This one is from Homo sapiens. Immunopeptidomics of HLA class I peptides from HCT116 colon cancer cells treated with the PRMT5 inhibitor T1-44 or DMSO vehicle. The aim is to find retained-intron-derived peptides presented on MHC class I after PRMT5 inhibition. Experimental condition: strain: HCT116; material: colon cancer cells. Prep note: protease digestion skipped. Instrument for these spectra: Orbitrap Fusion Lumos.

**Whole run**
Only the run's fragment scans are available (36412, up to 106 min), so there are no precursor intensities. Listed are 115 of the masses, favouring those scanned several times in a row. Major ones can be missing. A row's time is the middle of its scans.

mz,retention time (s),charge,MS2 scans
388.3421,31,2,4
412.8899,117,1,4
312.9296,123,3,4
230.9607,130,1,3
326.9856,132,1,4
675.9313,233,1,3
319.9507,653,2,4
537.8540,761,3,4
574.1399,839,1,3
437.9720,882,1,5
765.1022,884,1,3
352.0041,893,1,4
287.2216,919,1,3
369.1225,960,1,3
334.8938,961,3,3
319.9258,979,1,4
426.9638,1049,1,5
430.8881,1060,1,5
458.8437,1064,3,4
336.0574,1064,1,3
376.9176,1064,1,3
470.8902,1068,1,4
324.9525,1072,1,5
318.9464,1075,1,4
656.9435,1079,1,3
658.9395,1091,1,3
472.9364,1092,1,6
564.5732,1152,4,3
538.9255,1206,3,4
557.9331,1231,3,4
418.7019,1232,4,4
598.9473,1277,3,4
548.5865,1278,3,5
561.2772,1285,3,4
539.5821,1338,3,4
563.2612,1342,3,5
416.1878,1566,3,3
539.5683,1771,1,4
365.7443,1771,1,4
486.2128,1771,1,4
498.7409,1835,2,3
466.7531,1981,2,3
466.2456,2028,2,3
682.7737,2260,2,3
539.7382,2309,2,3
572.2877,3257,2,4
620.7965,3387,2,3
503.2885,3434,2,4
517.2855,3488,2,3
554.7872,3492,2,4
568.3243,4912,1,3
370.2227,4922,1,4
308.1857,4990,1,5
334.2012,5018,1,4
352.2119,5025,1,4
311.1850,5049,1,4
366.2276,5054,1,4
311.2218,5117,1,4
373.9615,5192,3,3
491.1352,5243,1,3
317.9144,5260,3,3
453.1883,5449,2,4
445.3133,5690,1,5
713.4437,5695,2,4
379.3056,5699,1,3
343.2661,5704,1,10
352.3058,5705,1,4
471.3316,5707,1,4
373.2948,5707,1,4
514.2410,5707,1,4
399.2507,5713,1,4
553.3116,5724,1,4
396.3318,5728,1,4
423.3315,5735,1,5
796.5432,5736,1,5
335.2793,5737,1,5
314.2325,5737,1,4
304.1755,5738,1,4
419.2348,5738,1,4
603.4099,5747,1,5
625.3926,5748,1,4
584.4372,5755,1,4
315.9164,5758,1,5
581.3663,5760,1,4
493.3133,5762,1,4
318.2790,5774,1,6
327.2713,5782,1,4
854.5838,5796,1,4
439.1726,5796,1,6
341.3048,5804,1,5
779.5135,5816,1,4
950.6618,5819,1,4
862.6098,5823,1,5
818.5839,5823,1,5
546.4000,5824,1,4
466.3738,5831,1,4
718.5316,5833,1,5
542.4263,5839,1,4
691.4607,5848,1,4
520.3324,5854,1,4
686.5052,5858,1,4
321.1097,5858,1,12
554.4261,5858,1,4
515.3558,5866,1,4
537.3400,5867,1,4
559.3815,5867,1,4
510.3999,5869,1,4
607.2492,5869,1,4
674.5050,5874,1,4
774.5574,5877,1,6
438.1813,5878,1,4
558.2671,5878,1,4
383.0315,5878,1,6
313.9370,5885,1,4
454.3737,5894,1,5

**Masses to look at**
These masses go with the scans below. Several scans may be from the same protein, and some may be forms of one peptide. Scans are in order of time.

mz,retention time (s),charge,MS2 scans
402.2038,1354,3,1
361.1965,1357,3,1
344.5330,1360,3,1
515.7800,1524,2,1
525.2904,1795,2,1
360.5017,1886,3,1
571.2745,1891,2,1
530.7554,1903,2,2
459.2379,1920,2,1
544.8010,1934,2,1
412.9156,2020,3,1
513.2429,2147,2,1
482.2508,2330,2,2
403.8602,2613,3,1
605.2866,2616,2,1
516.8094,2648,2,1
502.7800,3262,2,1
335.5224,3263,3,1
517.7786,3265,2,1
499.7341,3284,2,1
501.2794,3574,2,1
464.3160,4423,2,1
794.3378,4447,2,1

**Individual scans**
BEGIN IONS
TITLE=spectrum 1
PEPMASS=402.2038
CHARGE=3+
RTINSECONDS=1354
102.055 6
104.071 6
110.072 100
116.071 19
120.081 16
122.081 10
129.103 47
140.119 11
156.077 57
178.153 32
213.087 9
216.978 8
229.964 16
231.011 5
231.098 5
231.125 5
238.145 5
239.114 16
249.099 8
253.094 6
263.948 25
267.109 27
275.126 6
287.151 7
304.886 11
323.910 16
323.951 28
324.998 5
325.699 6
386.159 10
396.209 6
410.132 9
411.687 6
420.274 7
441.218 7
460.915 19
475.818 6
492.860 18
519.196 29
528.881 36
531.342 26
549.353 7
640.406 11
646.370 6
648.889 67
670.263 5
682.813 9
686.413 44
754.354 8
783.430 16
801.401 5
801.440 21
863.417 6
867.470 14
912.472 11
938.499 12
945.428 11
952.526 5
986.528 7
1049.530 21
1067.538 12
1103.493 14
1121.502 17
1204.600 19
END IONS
Leading candidate: HEHDFRVKH
Assignment confidence: 0.99
Fragment annotation: imm E = 102.055; imm H = 110.072; imm F = 120.081; y1 = 156.077; a2 = 239.114; b2-18 = 249.099; b2 = 267.109; b3-18 = 386.159; b6(2+) = 411.687; b4 = 519.196; internal FRVK = 531.342; y5 = 686.413; y6-18 = 783.430; y6 = 801.440; y7 = 938.499; b8 = 1049.530; y8 = 1067.538; precursor = 1204.600

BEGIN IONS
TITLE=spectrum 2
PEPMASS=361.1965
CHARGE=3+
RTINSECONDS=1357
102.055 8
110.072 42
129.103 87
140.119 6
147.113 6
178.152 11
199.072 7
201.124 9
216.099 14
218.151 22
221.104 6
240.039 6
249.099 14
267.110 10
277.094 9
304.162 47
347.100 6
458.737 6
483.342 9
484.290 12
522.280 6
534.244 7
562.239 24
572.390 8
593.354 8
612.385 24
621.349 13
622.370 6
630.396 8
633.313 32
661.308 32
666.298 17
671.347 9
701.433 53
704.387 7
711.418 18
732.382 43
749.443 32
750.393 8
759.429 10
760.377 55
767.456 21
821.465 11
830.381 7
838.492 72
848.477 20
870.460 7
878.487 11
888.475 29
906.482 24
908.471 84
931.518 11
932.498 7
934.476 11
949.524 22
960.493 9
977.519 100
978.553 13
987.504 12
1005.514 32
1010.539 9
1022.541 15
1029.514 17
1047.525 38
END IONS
Leading candidate: NEHERVVKA
Assignment confidence: 0.99
Fragment annotation: imm E = 102.055; imm H = 110.072; y2-17 = 201.124; a2 = 216.099; y2 = 218.151; internal RVVK = 483.342; internal ERVV = 484.290; internal HERV = 522.280; y5 = 572.390; b5 = 666.298; y6 = 701.433; y7-17 = 821.465; y7 = 838.492; y8-18 = 949.524

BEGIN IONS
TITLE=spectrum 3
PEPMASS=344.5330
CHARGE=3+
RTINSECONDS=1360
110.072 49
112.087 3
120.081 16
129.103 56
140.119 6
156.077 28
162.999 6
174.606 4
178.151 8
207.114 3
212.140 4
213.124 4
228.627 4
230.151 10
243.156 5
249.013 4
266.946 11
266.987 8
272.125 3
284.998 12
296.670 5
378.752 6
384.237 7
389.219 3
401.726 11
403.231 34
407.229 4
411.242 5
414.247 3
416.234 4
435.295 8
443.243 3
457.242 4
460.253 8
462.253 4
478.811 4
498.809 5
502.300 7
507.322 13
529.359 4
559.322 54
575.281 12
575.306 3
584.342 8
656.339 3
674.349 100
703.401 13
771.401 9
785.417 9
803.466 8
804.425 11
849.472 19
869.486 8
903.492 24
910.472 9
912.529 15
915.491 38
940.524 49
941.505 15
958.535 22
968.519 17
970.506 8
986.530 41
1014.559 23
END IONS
Leading candidate: KTKDGVREV
Assignment confidence: 0.99
Fragment annotation: imm R-17 = 112.087; b2-18 = 212.140; b2-17 = 213.124; b4-17(2+) = 228.627; b2 = 230.151; internal DGV = 272.125; y7(2+) = 401.726; y3 = 403.231; y8-18(2+) = 443.243; y4 = 502.300; y5 = 559.322; y6-18 = 656.339; y6 = 674.349; y7-17 = 785.417; y8 = 903.492

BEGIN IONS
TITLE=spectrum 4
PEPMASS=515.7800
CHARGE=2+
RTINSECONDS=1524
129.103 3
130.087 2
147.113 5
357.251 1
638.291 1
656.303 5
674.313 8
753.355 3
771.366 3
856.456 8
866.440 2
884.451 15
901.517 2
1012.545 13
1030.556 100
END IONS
Leading candidate: ETERASPIK
Assignment confidence: 0.99
Fragment annotation: y1-18 = 129.103; y1-17 = 130.087; y1 = 147.113; y3 = 357.251; b6-18 = 656.303; b6 = 674.313; b7-18 = 753.355; b7 = 771.366; a8 = 856.456; b8-18 = 866.440; b8 = 884.451; y8 = 901.517; precursor = 1030.556

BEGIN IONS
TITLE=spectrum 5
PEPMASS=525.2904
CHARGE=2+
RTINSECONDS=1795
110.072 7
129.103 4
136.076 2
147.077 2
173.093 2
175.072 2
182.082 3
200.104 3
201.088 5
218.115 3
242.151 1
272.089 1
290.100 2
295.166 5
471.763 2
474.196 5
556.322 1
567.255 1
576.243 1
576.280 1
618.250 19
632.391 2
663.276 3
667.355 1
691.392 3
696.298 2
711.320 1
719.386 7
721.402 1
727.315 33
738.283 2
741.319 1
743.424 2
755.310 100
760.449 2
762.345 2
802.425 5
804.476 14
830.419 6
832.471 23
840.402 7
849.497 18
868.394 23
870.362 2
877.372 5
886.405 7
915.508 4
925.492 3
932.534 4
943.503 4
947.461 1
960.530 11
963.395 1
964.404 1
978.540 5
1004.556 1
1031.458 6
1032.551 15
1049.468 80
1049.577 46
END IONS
Leading candidate: AEKRAYLQA
Assignment confidence: 0.99
Fragment annotation: imm Y = 136.076; a2 = 173.093; y2-18 = 200.104; b2 = 201.088; y2 = 218.115; b8-18(2+) = 471.763; b5 = 556.322; a6 = 691.392; b6 = 719.386; y6 = 721.402; a7 = 804.476; b7 = 832.471; y7 = 849.497; a8 = 932.534; b8-17 = 943.503; b8 = 960.530; y8 = 978.540; precursor = 1049.577
Likely co-fragmented peptide: SSDVSHQEY, 2+, precursor 526.22. Ions: b2 = 175.072; y1 = 182.082; b3 = 290.100; y4 = 576.243; y5 = 663.276; b7 = 741.319; y6 = 762.345; b8 = 870.362; y7 = 877.372; y8 = 964.404

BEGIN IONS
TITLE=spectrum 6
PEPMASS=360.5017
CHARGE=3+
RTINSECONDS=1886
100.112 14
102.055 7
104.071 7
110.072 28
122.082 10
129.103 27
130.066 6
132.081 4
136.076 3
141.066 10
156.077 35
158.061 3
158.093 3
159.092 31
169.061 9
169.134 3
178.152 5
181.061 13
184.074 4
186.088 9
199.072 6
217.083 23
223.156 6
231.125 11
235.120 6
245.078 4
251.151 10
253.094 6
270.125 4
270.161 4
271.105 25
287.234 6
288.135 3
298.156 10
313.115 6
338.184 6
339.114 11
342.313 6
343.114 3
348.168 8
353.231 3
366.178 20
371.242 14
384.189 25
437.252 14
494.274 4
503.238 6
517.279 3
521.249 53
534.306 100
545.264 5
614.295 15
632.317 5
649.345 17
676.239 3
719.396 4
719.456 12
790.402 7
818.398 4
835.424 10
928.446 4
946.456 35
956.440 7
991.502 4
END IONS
Leading candidate: DEWKHLDH
Assignment confidence: 0.99
Fragment annotation: imm E = 102.055; imm H = 110.072; y1 = 156.077; imm W = 159.092; a2 = 217.083; internal HL-28 = 223.156; b2 = 245.078; internal HL = 251.151; y2-18 = 253.094; y2 = 271.105; y3-18 = 366.178; y3 = 384.189; internal KHLD = 494.274; y4-18 = 503.238; y4 = 521.249; y5-17 = 632.317; y5 = 649.345; y6-17 = 818.398; y6 = 835.424; y7-18 = 946.456

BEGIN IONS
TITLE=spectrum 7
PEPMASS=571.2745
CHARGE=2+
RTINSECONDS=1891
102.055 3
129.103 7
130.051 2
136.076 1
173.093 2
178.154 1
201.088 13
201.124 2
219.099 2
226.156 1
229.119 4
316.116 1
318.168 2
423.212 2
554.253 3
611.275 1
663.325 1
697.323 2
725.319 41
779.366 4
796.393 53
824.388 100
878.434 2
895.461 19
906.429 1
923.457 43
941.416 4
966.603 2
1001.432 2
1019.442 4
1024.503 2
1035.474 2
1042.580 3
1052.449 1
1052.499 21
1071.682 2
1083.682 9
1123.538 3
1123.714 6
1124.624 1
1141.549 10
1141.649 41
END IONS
Leading candidate: REHMGNVVEA
Assignment confidence: 0.99
Fragment annotation: imm E = 102.055; y2-18 = 201.088; internal VE-28 = 201.124; y2 = 219.099; internal VE = 229.119; y3 = 318.168; b3 = 423.212; b4 = 554.253; b5 = 611.275; a6 = 697.323; b6 = 725.319; a7 = 796.393; b7 = 824.388; a8 = 895.461; b8-17 = 906.429; b8 = 923.457; a9 = 1024.503; b9-17 = 1035.474; b9 = 1052.499; precursor = 1141.549

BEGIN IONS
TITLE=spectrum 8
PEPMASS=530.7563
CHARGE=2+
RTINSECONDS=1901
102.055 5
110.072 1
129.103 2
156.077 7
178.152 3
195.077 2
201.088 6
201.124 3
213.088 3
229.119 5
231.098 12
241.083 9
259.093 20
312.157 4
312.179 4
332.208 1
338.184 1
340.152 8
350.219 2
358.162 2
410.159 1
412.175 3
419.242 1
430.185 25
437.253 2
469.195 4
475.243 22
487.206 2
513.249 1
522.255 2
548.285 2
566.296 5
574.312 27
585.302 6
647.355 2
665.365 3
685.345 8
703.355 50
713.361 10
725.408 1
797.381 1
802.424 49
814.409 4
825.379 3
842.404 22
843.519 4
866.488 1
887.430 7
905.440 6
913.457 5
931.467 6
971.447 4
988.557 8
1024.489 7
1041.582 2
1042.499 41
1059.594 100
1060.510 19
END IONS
Leading candidate: EEVEVYRH
Assignment confidence: 0.99
Fragment annotation: a1 = 102.055; imm H = 110.072; y1 = 156.077; internal EV-28 = 201.124; internal EV = 229.119; a2 = 231.098; b2-18 = 241.083; b2 = 259.093; y2 = 312.179; b3-18 = 340.152; b3 = 358.162; internal VYR = 419.242; b4-18 = 469.195; y3 = 475.243; b4 = 487.206; internal EVYR = 548.285; y4 = 574.312; y5-18 = 685.345; y5 = 703.355; y6 = 802.424; b7-18 = 887.430; b7 = 905.440; y7-18 = 913.457; y7 = 931.467; precursor = 1060.510

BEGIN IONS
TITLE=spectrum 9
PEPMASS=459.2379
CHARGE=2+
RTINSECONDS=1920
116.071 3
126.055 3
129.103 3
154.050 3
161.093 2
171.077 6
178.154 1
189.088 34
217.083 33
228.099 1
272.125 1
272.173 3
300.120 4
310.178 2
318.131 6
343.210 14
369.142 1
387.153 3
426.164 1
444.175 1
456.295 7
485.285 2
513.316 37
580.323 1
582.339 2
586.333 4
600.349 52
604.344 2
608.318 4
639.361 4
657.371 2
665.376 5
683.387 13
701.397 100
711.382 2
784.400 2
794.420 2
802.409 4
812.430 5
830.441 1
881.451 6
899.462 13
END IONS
Leading candidate: SETSGIARP
Assignment confidence: 0.99
Fragment annotation: y1 = 116.071; a2 = 189.088; b2 = 217.083; y2 = 272.173; b3-18 = 300.120; b3 = 318.131; y3 = 343.210; b4-18 = 387.153; b5-18 = 444.175; y4 = 456.295; y5 = 513.316; y6-18 = 582.339; y6 = 600.349; y7-18 = 683.387; y7 = 701.397; b8-18 = 784.400; b8 = 802.409; y8-18 = 812.430; y8 = 830.441

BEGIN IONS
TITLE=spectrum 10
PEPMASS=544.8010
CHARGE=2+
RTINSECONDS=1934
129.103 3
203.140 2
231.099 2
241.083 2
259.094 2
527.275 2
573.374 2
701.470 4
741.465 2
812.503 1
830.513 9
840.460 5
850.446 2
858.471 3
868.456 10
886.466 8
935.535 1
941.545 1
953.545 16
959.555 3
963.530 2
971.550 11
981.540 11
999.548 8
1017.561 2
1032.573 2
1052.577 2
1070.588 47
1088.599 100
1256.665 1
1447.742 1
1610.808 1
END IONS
Leading candidate: EEEKRTLIA
Assignment confidence: 0.99
Fragment annotation: y2 = 203.140; a2 = 231.099; b2-18 = 241.083; b2 = 259.094; y5 = 573.374; y6 = 701.470; y7-18 = 812.503; y7 = 830.513; a7 = 858.471; b7-18 = 868.456; b7 = 886.466; y8-18 = 941.545; y8 = 959.555; a8 = 971.550; b8-18 = 981.540; b8 = 999.548; precursor = 1088.599

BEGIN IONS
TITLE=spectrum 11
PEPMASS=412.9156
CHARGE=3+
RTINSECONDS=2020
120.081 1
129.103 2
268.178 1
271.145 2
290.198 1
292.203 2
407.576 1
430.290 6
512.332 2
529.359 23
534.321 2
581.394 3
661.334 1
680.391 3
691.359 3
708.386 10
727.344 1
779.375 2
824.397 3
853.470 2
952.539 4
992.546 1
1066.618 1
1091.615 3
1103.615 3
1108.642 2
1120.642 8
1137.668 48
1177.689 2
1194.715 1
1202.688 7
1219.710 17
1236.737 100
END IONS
Leading candidate: KRFFEVRRV
Assignment confidence: 0.99
Fragment annotation: imm F = 120.081; b2-17 = 268.178; y3 = 430.290; y4-17 = 512.332; y4 = 529.359; a5 = 680.391; b5-17 = 691.359; b5 = 708.386; y7 = 952.539; y8-17 = 1091.615; y8 = 1108.642; precursor = 1236.737

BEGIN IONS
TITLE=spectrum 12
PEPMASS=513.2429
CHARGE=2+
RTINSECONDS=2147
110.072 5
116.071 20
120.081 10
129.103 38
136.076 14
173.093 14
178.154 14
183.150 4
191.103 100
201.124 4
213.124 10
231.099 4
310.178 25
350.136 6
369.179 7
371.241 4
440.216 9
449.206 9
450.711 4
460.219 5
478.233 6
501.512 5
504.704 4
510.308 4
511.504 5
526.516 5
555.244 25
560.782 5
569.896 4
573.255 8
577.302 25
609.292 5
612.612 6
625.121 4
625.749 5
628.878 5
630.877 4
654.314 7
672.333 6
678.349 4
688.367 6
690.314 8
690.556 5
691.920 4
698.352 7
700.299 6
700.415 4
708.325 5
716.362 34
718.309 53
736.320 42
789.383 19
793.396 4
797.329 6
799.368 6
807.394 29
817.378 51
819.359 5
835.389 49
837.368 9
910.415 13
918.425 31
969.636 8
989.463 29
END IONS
Leading candidate: EEKADYVTA
Assignment confidence: 0.90
Fragment annotation: imm Y = 136.076; y2-18 = 173.093; y2 = 191.103; internal VT = 201.124; a2 = 231.099; internal ADY = 350.136; b3-18 = 369.179; b4-18 = 440.216; internal ADYV = 449.206; internal KADY = 478.233; b5-18 = 555.244; b5 = 573.255; a6 = 708.325; b6-18 = 718.309; b6 = 736.320; a7 = 807.394; b7-18 = 817.378; b7 = 835.389; b8-18 = 918.425

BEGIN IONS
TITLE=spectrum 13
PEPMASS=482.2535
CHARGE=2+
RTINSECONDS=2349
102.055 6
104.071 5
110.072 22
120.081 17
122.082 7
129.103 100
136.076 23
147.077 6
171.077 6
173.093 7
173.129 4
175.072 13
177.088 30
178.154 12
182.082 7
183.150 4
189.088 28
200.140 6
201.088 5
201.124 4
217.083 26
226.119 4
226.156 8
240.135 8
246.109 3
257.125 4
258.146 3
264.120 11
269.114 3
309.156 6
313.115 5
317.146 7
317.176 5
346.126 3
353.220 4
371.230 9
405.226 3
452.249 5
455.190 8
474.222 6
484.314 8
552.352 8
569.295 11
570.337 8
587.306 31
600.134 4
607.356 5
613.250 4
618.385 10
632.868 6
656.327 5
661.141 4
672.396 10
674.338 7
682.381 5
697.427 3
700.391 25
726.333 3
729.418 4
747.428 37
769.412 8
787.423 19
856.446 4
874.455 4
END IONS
Leading candidate: SEEKLISSA
Assignment confidence: 0.99
Fragment annotation: imm E = 102.055; y2 = 177.088; a2 = 189.088; b2 = 217.083; y3-18 = 246.109; y3 = 264.120; b3 = 346.126; internal EKL-18 = 353.220; internal EKL = 371.230; b4 = 474.222; internal EKLI = 484.314; b5-18 = 569.295; b5 = 587.306; y6 = 618.385; a6 = 672.396; b6-18 = 682.381; b6 = 700.391; y7-18 = 729.418; y7 = 747.428; b7-18 = 769.412; b7 = 787.423; b8-18 = 856.446; b8 = 874.455

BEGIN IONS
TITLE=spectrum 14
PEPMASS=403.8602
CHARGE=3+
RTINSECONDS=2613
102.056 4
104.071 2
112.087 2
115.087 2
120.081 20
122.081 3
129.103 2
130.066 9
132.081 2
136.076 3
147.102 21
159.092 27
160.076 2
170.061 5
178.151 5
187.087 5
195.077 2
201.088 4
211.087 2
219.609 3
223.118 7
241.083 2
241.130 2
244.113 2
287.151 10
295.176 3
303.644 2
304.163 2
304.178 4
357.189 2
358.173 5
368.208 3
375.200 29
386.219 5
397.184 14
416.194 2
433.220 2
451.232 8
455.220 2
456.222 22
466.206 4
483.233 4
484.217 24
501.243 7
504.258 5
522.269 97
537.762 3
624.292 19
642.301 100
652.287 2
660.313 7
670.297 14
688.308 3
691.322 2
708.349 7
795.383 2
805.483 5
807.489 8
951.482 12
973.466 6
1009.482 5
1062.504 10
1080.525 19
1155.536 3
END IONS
Leading candidate: EERSWFREA
Assignment confidence: 0.99
Fragment annotation: a1 = 102.056; imm R-17 = 112.087; imm F = 120.081; imm W = 159.092; y2-18 = 201.088; b2-18 = 241.083; internal FR = 304.178; y3-18 = 357.189; y3-17 = 358.173; y3 = 375.200; b3-18 = 397.184; internal FRE = 433.220; b4-18 = 484.217; y4-18 = 504.258; y4 = 522.269; a5 = 660.313; b5-18 = 670.297; b5 = 688.308; y5-17 = 691.322; y5 = 708.349; y6 = 795.383; y7 = 951.482; b7-18 = 973.466; y8 = 1080.525

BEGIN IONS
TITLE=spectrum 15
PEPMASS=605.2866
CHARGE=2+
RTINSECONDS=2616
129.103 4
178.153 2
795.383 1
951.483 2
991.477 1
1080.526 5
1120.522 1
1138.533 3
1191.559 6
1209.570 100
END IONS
The same neutral mass as scan 14, in a different charge state and at about the same time. Recurring here: that scan's y6, y7 and y8.
Leading candidate: EERSWFREA
Assignment confidence: 0.90
Fragment annotation: y6 = 795.383; y7 = 951.483; b7 = 991.477; y8 = 1080.526; b8 = 1120.522; precursor = 1209.570

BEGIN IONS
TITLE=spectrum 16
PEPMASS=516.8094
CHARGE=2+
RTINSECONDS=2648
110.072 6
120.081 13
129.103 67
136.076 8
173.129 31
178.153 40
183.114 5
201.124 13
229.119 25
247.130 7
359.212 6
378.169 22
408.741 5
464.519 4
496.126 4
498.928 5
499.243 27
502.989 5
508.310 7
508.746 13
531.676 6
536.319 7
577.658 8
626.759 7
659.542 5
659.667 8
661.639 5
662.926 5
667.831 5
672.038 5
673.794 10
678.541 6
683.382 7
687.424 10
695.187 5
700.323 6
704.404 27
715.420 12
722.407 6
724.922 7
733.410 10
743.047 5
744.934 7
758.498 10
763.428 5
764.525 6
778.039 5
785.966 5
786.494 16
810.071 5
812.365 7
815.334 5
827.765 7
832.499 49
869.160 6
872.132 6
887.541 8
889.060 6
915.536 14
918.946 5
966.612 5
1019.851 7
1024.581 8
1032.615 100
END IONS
Leading candidate: SLKMKVVEV
Assignment confidence: 0.99
Fragment annotation: a2 = 173.129; b2-18 = 183.114; b2 = 201.124; y2-18 = 229.119; y2 = 247.130; internal MKV = 359.212; b6 = 687.424; y6 = 704.404; a7 = 758.498; b7 = 786.494; y7 = 832.499; a8 = 887.541; b8 = 915.536; precursor = 1032.615

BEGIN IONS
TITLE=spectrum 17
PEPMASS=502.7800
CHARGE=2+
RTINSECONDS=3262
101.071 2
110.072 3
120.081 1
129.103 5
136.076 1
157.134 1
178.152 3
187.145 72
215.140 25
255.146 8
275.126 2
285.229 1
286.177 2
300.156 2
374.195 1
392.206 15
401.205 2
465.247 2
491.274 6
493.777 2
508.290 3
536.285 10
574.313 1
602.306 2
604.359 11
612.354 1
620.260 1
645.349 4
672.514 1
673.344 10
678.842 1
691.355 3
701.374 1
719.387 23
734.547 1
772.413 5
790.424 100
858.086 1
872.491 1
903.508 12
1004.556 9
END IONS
Leading candidate: TLADLVHHV
Assignment confidence: 0.99
Fragment annotation: imm H = 110.072; a2 = 187.145; b2 = 215.140; y2 = 255.146; internal HH = 275.126; b3 = 286.177; internal LAD = 300.156; y3-18 = 374.195; y3 = 392.206; b4 = 401.205; internal DLVH = 465.247; y4 = 491.274; precursor-18(2+) = 493.777; y5 = 604.359; y6-18 = 701.374; y6 = 719.387; y7-18 = 772.413; y7 = 790.424; y8 = 903.508; precursor = 1004.556

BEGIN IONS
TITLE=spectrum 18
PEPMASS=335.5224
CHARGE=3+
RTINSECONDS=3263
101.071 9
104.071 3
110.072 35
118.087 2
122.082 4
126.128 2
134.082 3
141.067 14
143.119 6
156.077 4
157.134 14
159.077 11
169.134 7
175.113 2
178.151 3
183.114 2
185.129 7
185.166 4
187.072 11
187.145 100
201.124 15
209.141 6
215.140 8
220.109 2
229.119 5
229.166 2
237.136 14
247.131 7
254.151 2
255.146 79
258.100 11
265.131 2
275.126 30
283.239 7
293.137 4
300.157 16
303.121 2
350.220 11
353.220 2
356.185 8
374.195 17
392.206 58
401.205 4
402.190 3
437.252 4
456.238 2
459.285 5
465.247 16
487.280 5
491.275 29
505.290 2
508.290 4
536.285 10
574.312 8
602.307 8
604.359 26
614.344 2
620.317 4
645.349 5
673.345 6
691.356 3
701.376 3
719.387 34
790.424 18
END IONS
The same neutral mass as scan 17, at another charge and at about the same time. The peaks in common include that scan's b2, b4, y2, y3, y4, y5, y6 and y7.
Leading candidate: TLADLVHHV
Assignment confidence: 0.99
Fragment annotation: imm H = 110.072; y1 = 118.087; internal LA-28 = 157.134; internal AD-28 = 159.077; internal LA = 185.129; internal AD = 187.072; a2 = 187.145; internal DL-28 = 201.124; b2 = 215.140; internal DL = 229.119; y2-18 = 237.136; internal HH-28 = 247.131; y2 = 255.146; internal HH = 275.126; internal LAD = 300.157; internal LVH = 350.220; y3-18 = 374.195; y3 = 392.206; b4 = 401.205; internal DLVH = 465.247; internal LVHH = 487.280; y4 = 491.275; y5 = 604.359; y6-18 = 701.376; y6 = 719.387; y7 = 790.424

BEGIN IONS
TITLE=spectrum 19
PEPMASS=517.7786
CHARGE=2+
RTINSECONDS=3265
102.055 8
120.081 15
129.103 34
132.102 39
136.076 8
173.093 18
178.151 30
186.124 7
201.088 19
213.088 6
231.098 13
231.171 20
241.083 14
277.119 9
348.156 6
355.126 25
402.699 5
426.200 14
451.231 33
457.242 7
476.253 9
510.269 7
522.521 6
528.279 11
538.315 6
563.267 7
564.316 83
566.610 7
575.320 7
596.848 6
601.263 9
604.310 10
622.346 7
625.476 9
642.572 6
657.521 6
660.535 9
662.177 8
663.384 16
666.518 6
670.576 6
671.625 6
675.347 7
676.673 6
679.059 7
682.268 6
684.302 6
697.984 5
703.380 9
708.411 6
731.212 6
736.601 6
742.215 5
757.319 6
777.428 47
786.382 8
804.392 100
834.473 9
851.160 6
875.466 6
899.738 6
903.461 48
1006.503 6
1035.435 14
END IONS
Leading candidate: AEQKAFEVI
Assignment confidence: 0.99
Fragment annotation: imm E = 102.055; imm F = 120.081; y1 = 132.102; a2 = 173.093; b2 = 201.088; y2 = 231.171; internal AFE = 348.156; b7(2+) = 402.699; b4 = 457.242; internal KAFE = 476.253; b5-18 = 510.269; b5 = 528.279; b6 = 675.347; b7-18 = 786.382; b7 = 804.392; y7 = 834.473; a8 = 875.466; b8 = 903.461
Likely co-fragmented peptide: EENVIREF, 2+, precursor 518.26. Ions: y3 = 451.231; y4 = 564.316; y5 = 663.384; y6 = 777.428

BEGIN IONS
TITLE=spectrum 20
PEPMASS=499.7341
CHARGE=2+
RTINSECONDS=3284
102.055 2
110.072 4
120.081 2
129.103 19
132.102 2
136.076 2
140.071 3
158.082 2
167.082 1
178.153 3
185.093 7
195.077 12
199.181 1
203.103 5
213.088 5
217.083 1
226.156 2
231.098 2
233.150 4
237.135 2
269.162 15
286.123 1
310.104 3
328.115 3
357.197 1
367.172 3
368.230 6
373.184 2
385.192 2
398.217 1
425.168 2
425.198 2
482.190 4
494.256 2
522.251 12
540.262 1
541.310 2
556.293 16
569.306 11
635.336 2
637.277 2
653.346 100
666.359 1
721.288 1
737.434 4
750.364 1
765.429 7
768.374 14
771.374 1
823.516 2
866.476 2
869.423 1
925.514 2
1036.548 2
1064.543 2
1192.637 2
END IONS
Leading candidate: ETDPGMVHL
Assignment confidence: 0.99
Fragment annotation: a1 = 102.055; imm H = 110.072; y1 = 132.102; a2 = 203.103; b2-18 = 213.088; internal TD = 217.083; b2 = 231.098; internal VH = 237.135; y2 = 269.162; internal PGM = 286.123; b3-18 = 328.115; y3 = 368.230; internal PGMV = 385.192; b4-18 = 425.168; internal GMVH = 425.198; b5-18 = 482.190; internal PGMVH = 522.251; y5 = 556.293; y6 = 653.346; y7-18 = 750.364; y7 = 768.374; y8 = 869.423

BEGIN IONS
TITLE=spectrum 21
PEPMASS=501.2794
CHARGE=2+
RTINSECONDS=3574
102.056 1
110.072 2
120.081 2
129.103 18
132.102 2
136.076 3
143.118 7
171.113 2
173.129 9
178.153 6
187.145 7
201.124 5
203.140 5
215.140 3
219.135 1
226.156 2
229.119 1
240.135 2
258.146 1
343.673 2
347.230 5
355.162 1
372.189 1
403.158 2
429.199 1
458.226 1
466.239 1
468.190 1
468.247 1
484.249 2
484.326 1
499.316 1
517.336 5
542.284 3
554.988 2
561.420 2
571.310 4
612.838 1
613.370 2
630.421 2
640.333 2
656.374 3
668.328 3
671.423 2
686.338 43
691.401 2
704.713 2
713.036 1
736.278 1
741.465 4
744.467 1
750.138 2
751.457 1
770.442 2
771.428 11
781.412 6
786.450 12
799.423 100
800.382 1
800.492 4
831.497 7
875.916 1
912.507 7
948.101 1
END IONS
Leading candidate: KLEAEDIAL
Assignment confidence: 0.95
Fragment annotation: imm E = 102.056; y1 = 132.102; internal DI-28 = 201.124; y2 = 203.140; internal DI = 229.119; b6(2+) = 343.673; internal AEDI = 429.199; y5-18 = 542.284; b5 = 571.310; b6-18 = 668.328; b6 = 686.338; a7 = 771.428; b7-18 = 781.412; b7 = 799.423

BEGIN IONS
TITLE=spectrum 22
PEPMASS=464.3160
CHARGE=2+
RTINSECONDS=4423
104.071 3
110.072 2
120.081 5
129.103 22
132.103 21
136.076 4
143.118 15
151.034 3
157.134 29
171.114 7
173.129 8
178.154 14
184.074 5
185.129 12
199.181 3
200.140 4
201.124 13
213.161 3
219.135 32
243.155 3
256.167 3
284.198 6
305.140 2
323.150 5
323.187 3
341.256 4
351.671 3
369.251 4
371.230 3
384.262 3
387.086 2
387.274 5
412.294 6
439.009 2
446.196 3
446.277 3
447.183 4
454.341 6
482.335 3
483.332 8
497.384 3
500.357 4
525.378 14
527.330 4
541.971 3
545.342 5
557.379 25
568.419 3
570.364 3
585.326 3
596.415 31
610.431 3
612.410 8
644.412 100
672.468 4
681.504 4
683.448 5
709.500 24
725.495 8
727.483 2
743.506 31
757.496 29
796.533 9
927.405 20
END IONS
Leading candidate: ALAKVLLSL
Assignment confidence: 0.99
Fragment annotation: y1 = 132.103; a2 = 157.134; b2 = 185.129; y2-18 = 201.124; y2 = 219.135; b3 = 256.167; internal KVL = 341.256; b4 = 384.262; internal LAKV = 412.294; internal KVLL = 454.341; b5 = 483.332; a6 = 568.419; b6 = 596.415; y6 = 672.468; a7 = 681.504; b7 = 709.500; y7-18 = 725.495; y7 = 743.506; b8 = 796.533

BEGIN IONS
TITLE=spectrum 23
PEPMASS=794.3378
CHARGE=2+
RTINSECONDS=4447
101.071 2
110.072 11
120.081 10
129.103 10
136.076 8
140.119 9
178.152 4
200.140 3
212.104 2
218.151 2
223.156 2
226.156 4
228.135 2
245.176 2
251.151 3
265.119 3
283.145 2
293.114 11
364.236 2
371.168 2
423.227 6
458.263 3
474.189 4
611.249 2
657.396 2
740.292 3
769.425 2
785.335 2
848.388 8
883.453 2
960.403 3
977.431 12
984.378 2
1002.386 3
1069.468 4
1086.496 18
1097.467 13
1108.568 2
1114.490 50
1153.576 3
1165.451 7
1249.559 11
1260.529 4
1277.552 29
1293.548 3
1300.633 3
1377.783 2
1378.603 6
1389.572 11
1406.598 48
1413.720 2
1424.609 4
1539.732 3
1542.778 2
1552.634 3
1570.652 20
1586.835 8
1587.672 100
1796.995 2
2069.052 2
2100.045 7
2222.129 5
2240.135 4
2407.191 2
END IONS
Leading candidate: not identified

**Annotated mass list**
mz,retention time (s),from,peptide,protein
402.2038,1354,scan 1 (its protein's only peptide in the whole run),HEHDFRVKH,EXOC7 (rests on one peptide)
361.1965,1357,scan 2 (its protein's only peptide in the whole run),NEHERVVKA,CTNND1 (rests on one peptide)
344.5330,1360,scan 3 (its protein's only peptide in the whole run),KTKDGVREV,RHOA (rests on one peptide)
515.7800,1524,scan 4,ETERASPIK,MAP4
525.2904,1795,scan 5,AEKRAYLQA,FASN
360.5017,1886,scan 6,DEWKHLDH,CBFA2T2
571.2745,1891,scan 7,REHMGNVVEA,HYPK
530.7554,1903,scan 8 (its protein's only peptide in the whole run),EEVEVYRH,TMEM201 (rests on one peptide)
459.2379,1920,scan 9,SETSGIARP,MAP4
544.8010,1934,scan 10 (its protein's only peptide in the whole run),EEEKRTLIA,CREB3L1 (or a close relative) (rests on one peptide)
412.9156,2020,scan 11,KRFFEVRRV,TMED2
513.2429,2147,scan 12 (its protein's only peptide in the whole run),EEKADYVTA,APOL6 (rests on one peptide)
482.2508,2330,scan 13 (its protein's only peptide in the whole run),SEEKLISSA,TLN2 (rests on one peptide)
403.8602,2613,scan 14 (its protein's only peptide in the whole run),EERSWFREA,TGFBR1 (or a close relative) (rests on one peptide)
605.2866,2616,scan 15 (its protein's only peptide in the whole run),EERSWFREA,TGFBR1 (or a close relative) (rests on one peptide)
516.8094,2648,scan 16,SLKMKVVEV,FASN
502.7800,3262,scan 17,TLADLVHHV,TRRAP
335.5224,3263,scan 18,TLADLVHHV,TRRAP
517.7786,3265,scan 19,AEQKAFEVI,CBFA2T2
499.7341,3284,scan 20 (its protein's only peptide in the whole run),ETDPGMVHL,CNOT2 (rests on one peptide)
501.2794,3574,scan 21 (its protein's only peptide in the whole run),KLEAEDIAL,PARVG (rests on one peptide)
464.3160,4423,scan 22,ALAKVLLSL,FASN
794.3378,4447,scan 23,unlabelled,-

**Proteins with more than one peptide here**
- Scans 4 and 9: 2 peptides of Microtubule-associated protein 4 (MAP4, P27816). These scans cover residues 353-361 and 663-671 of its 1152 residues.
- Scans 5, 16 and 22: 3 peptides of Fatty acid synthase (FASN, P49327). These scans cover residues 340-348, 1237-1245 and 1702-1710 of its 2511 residues.
- Scans 6 and 19: 2 peptides of Protein CBFA2T2 (CBFA2T2, O43439). These scans cover residues 346-353 and 463-471 of its 604 residues.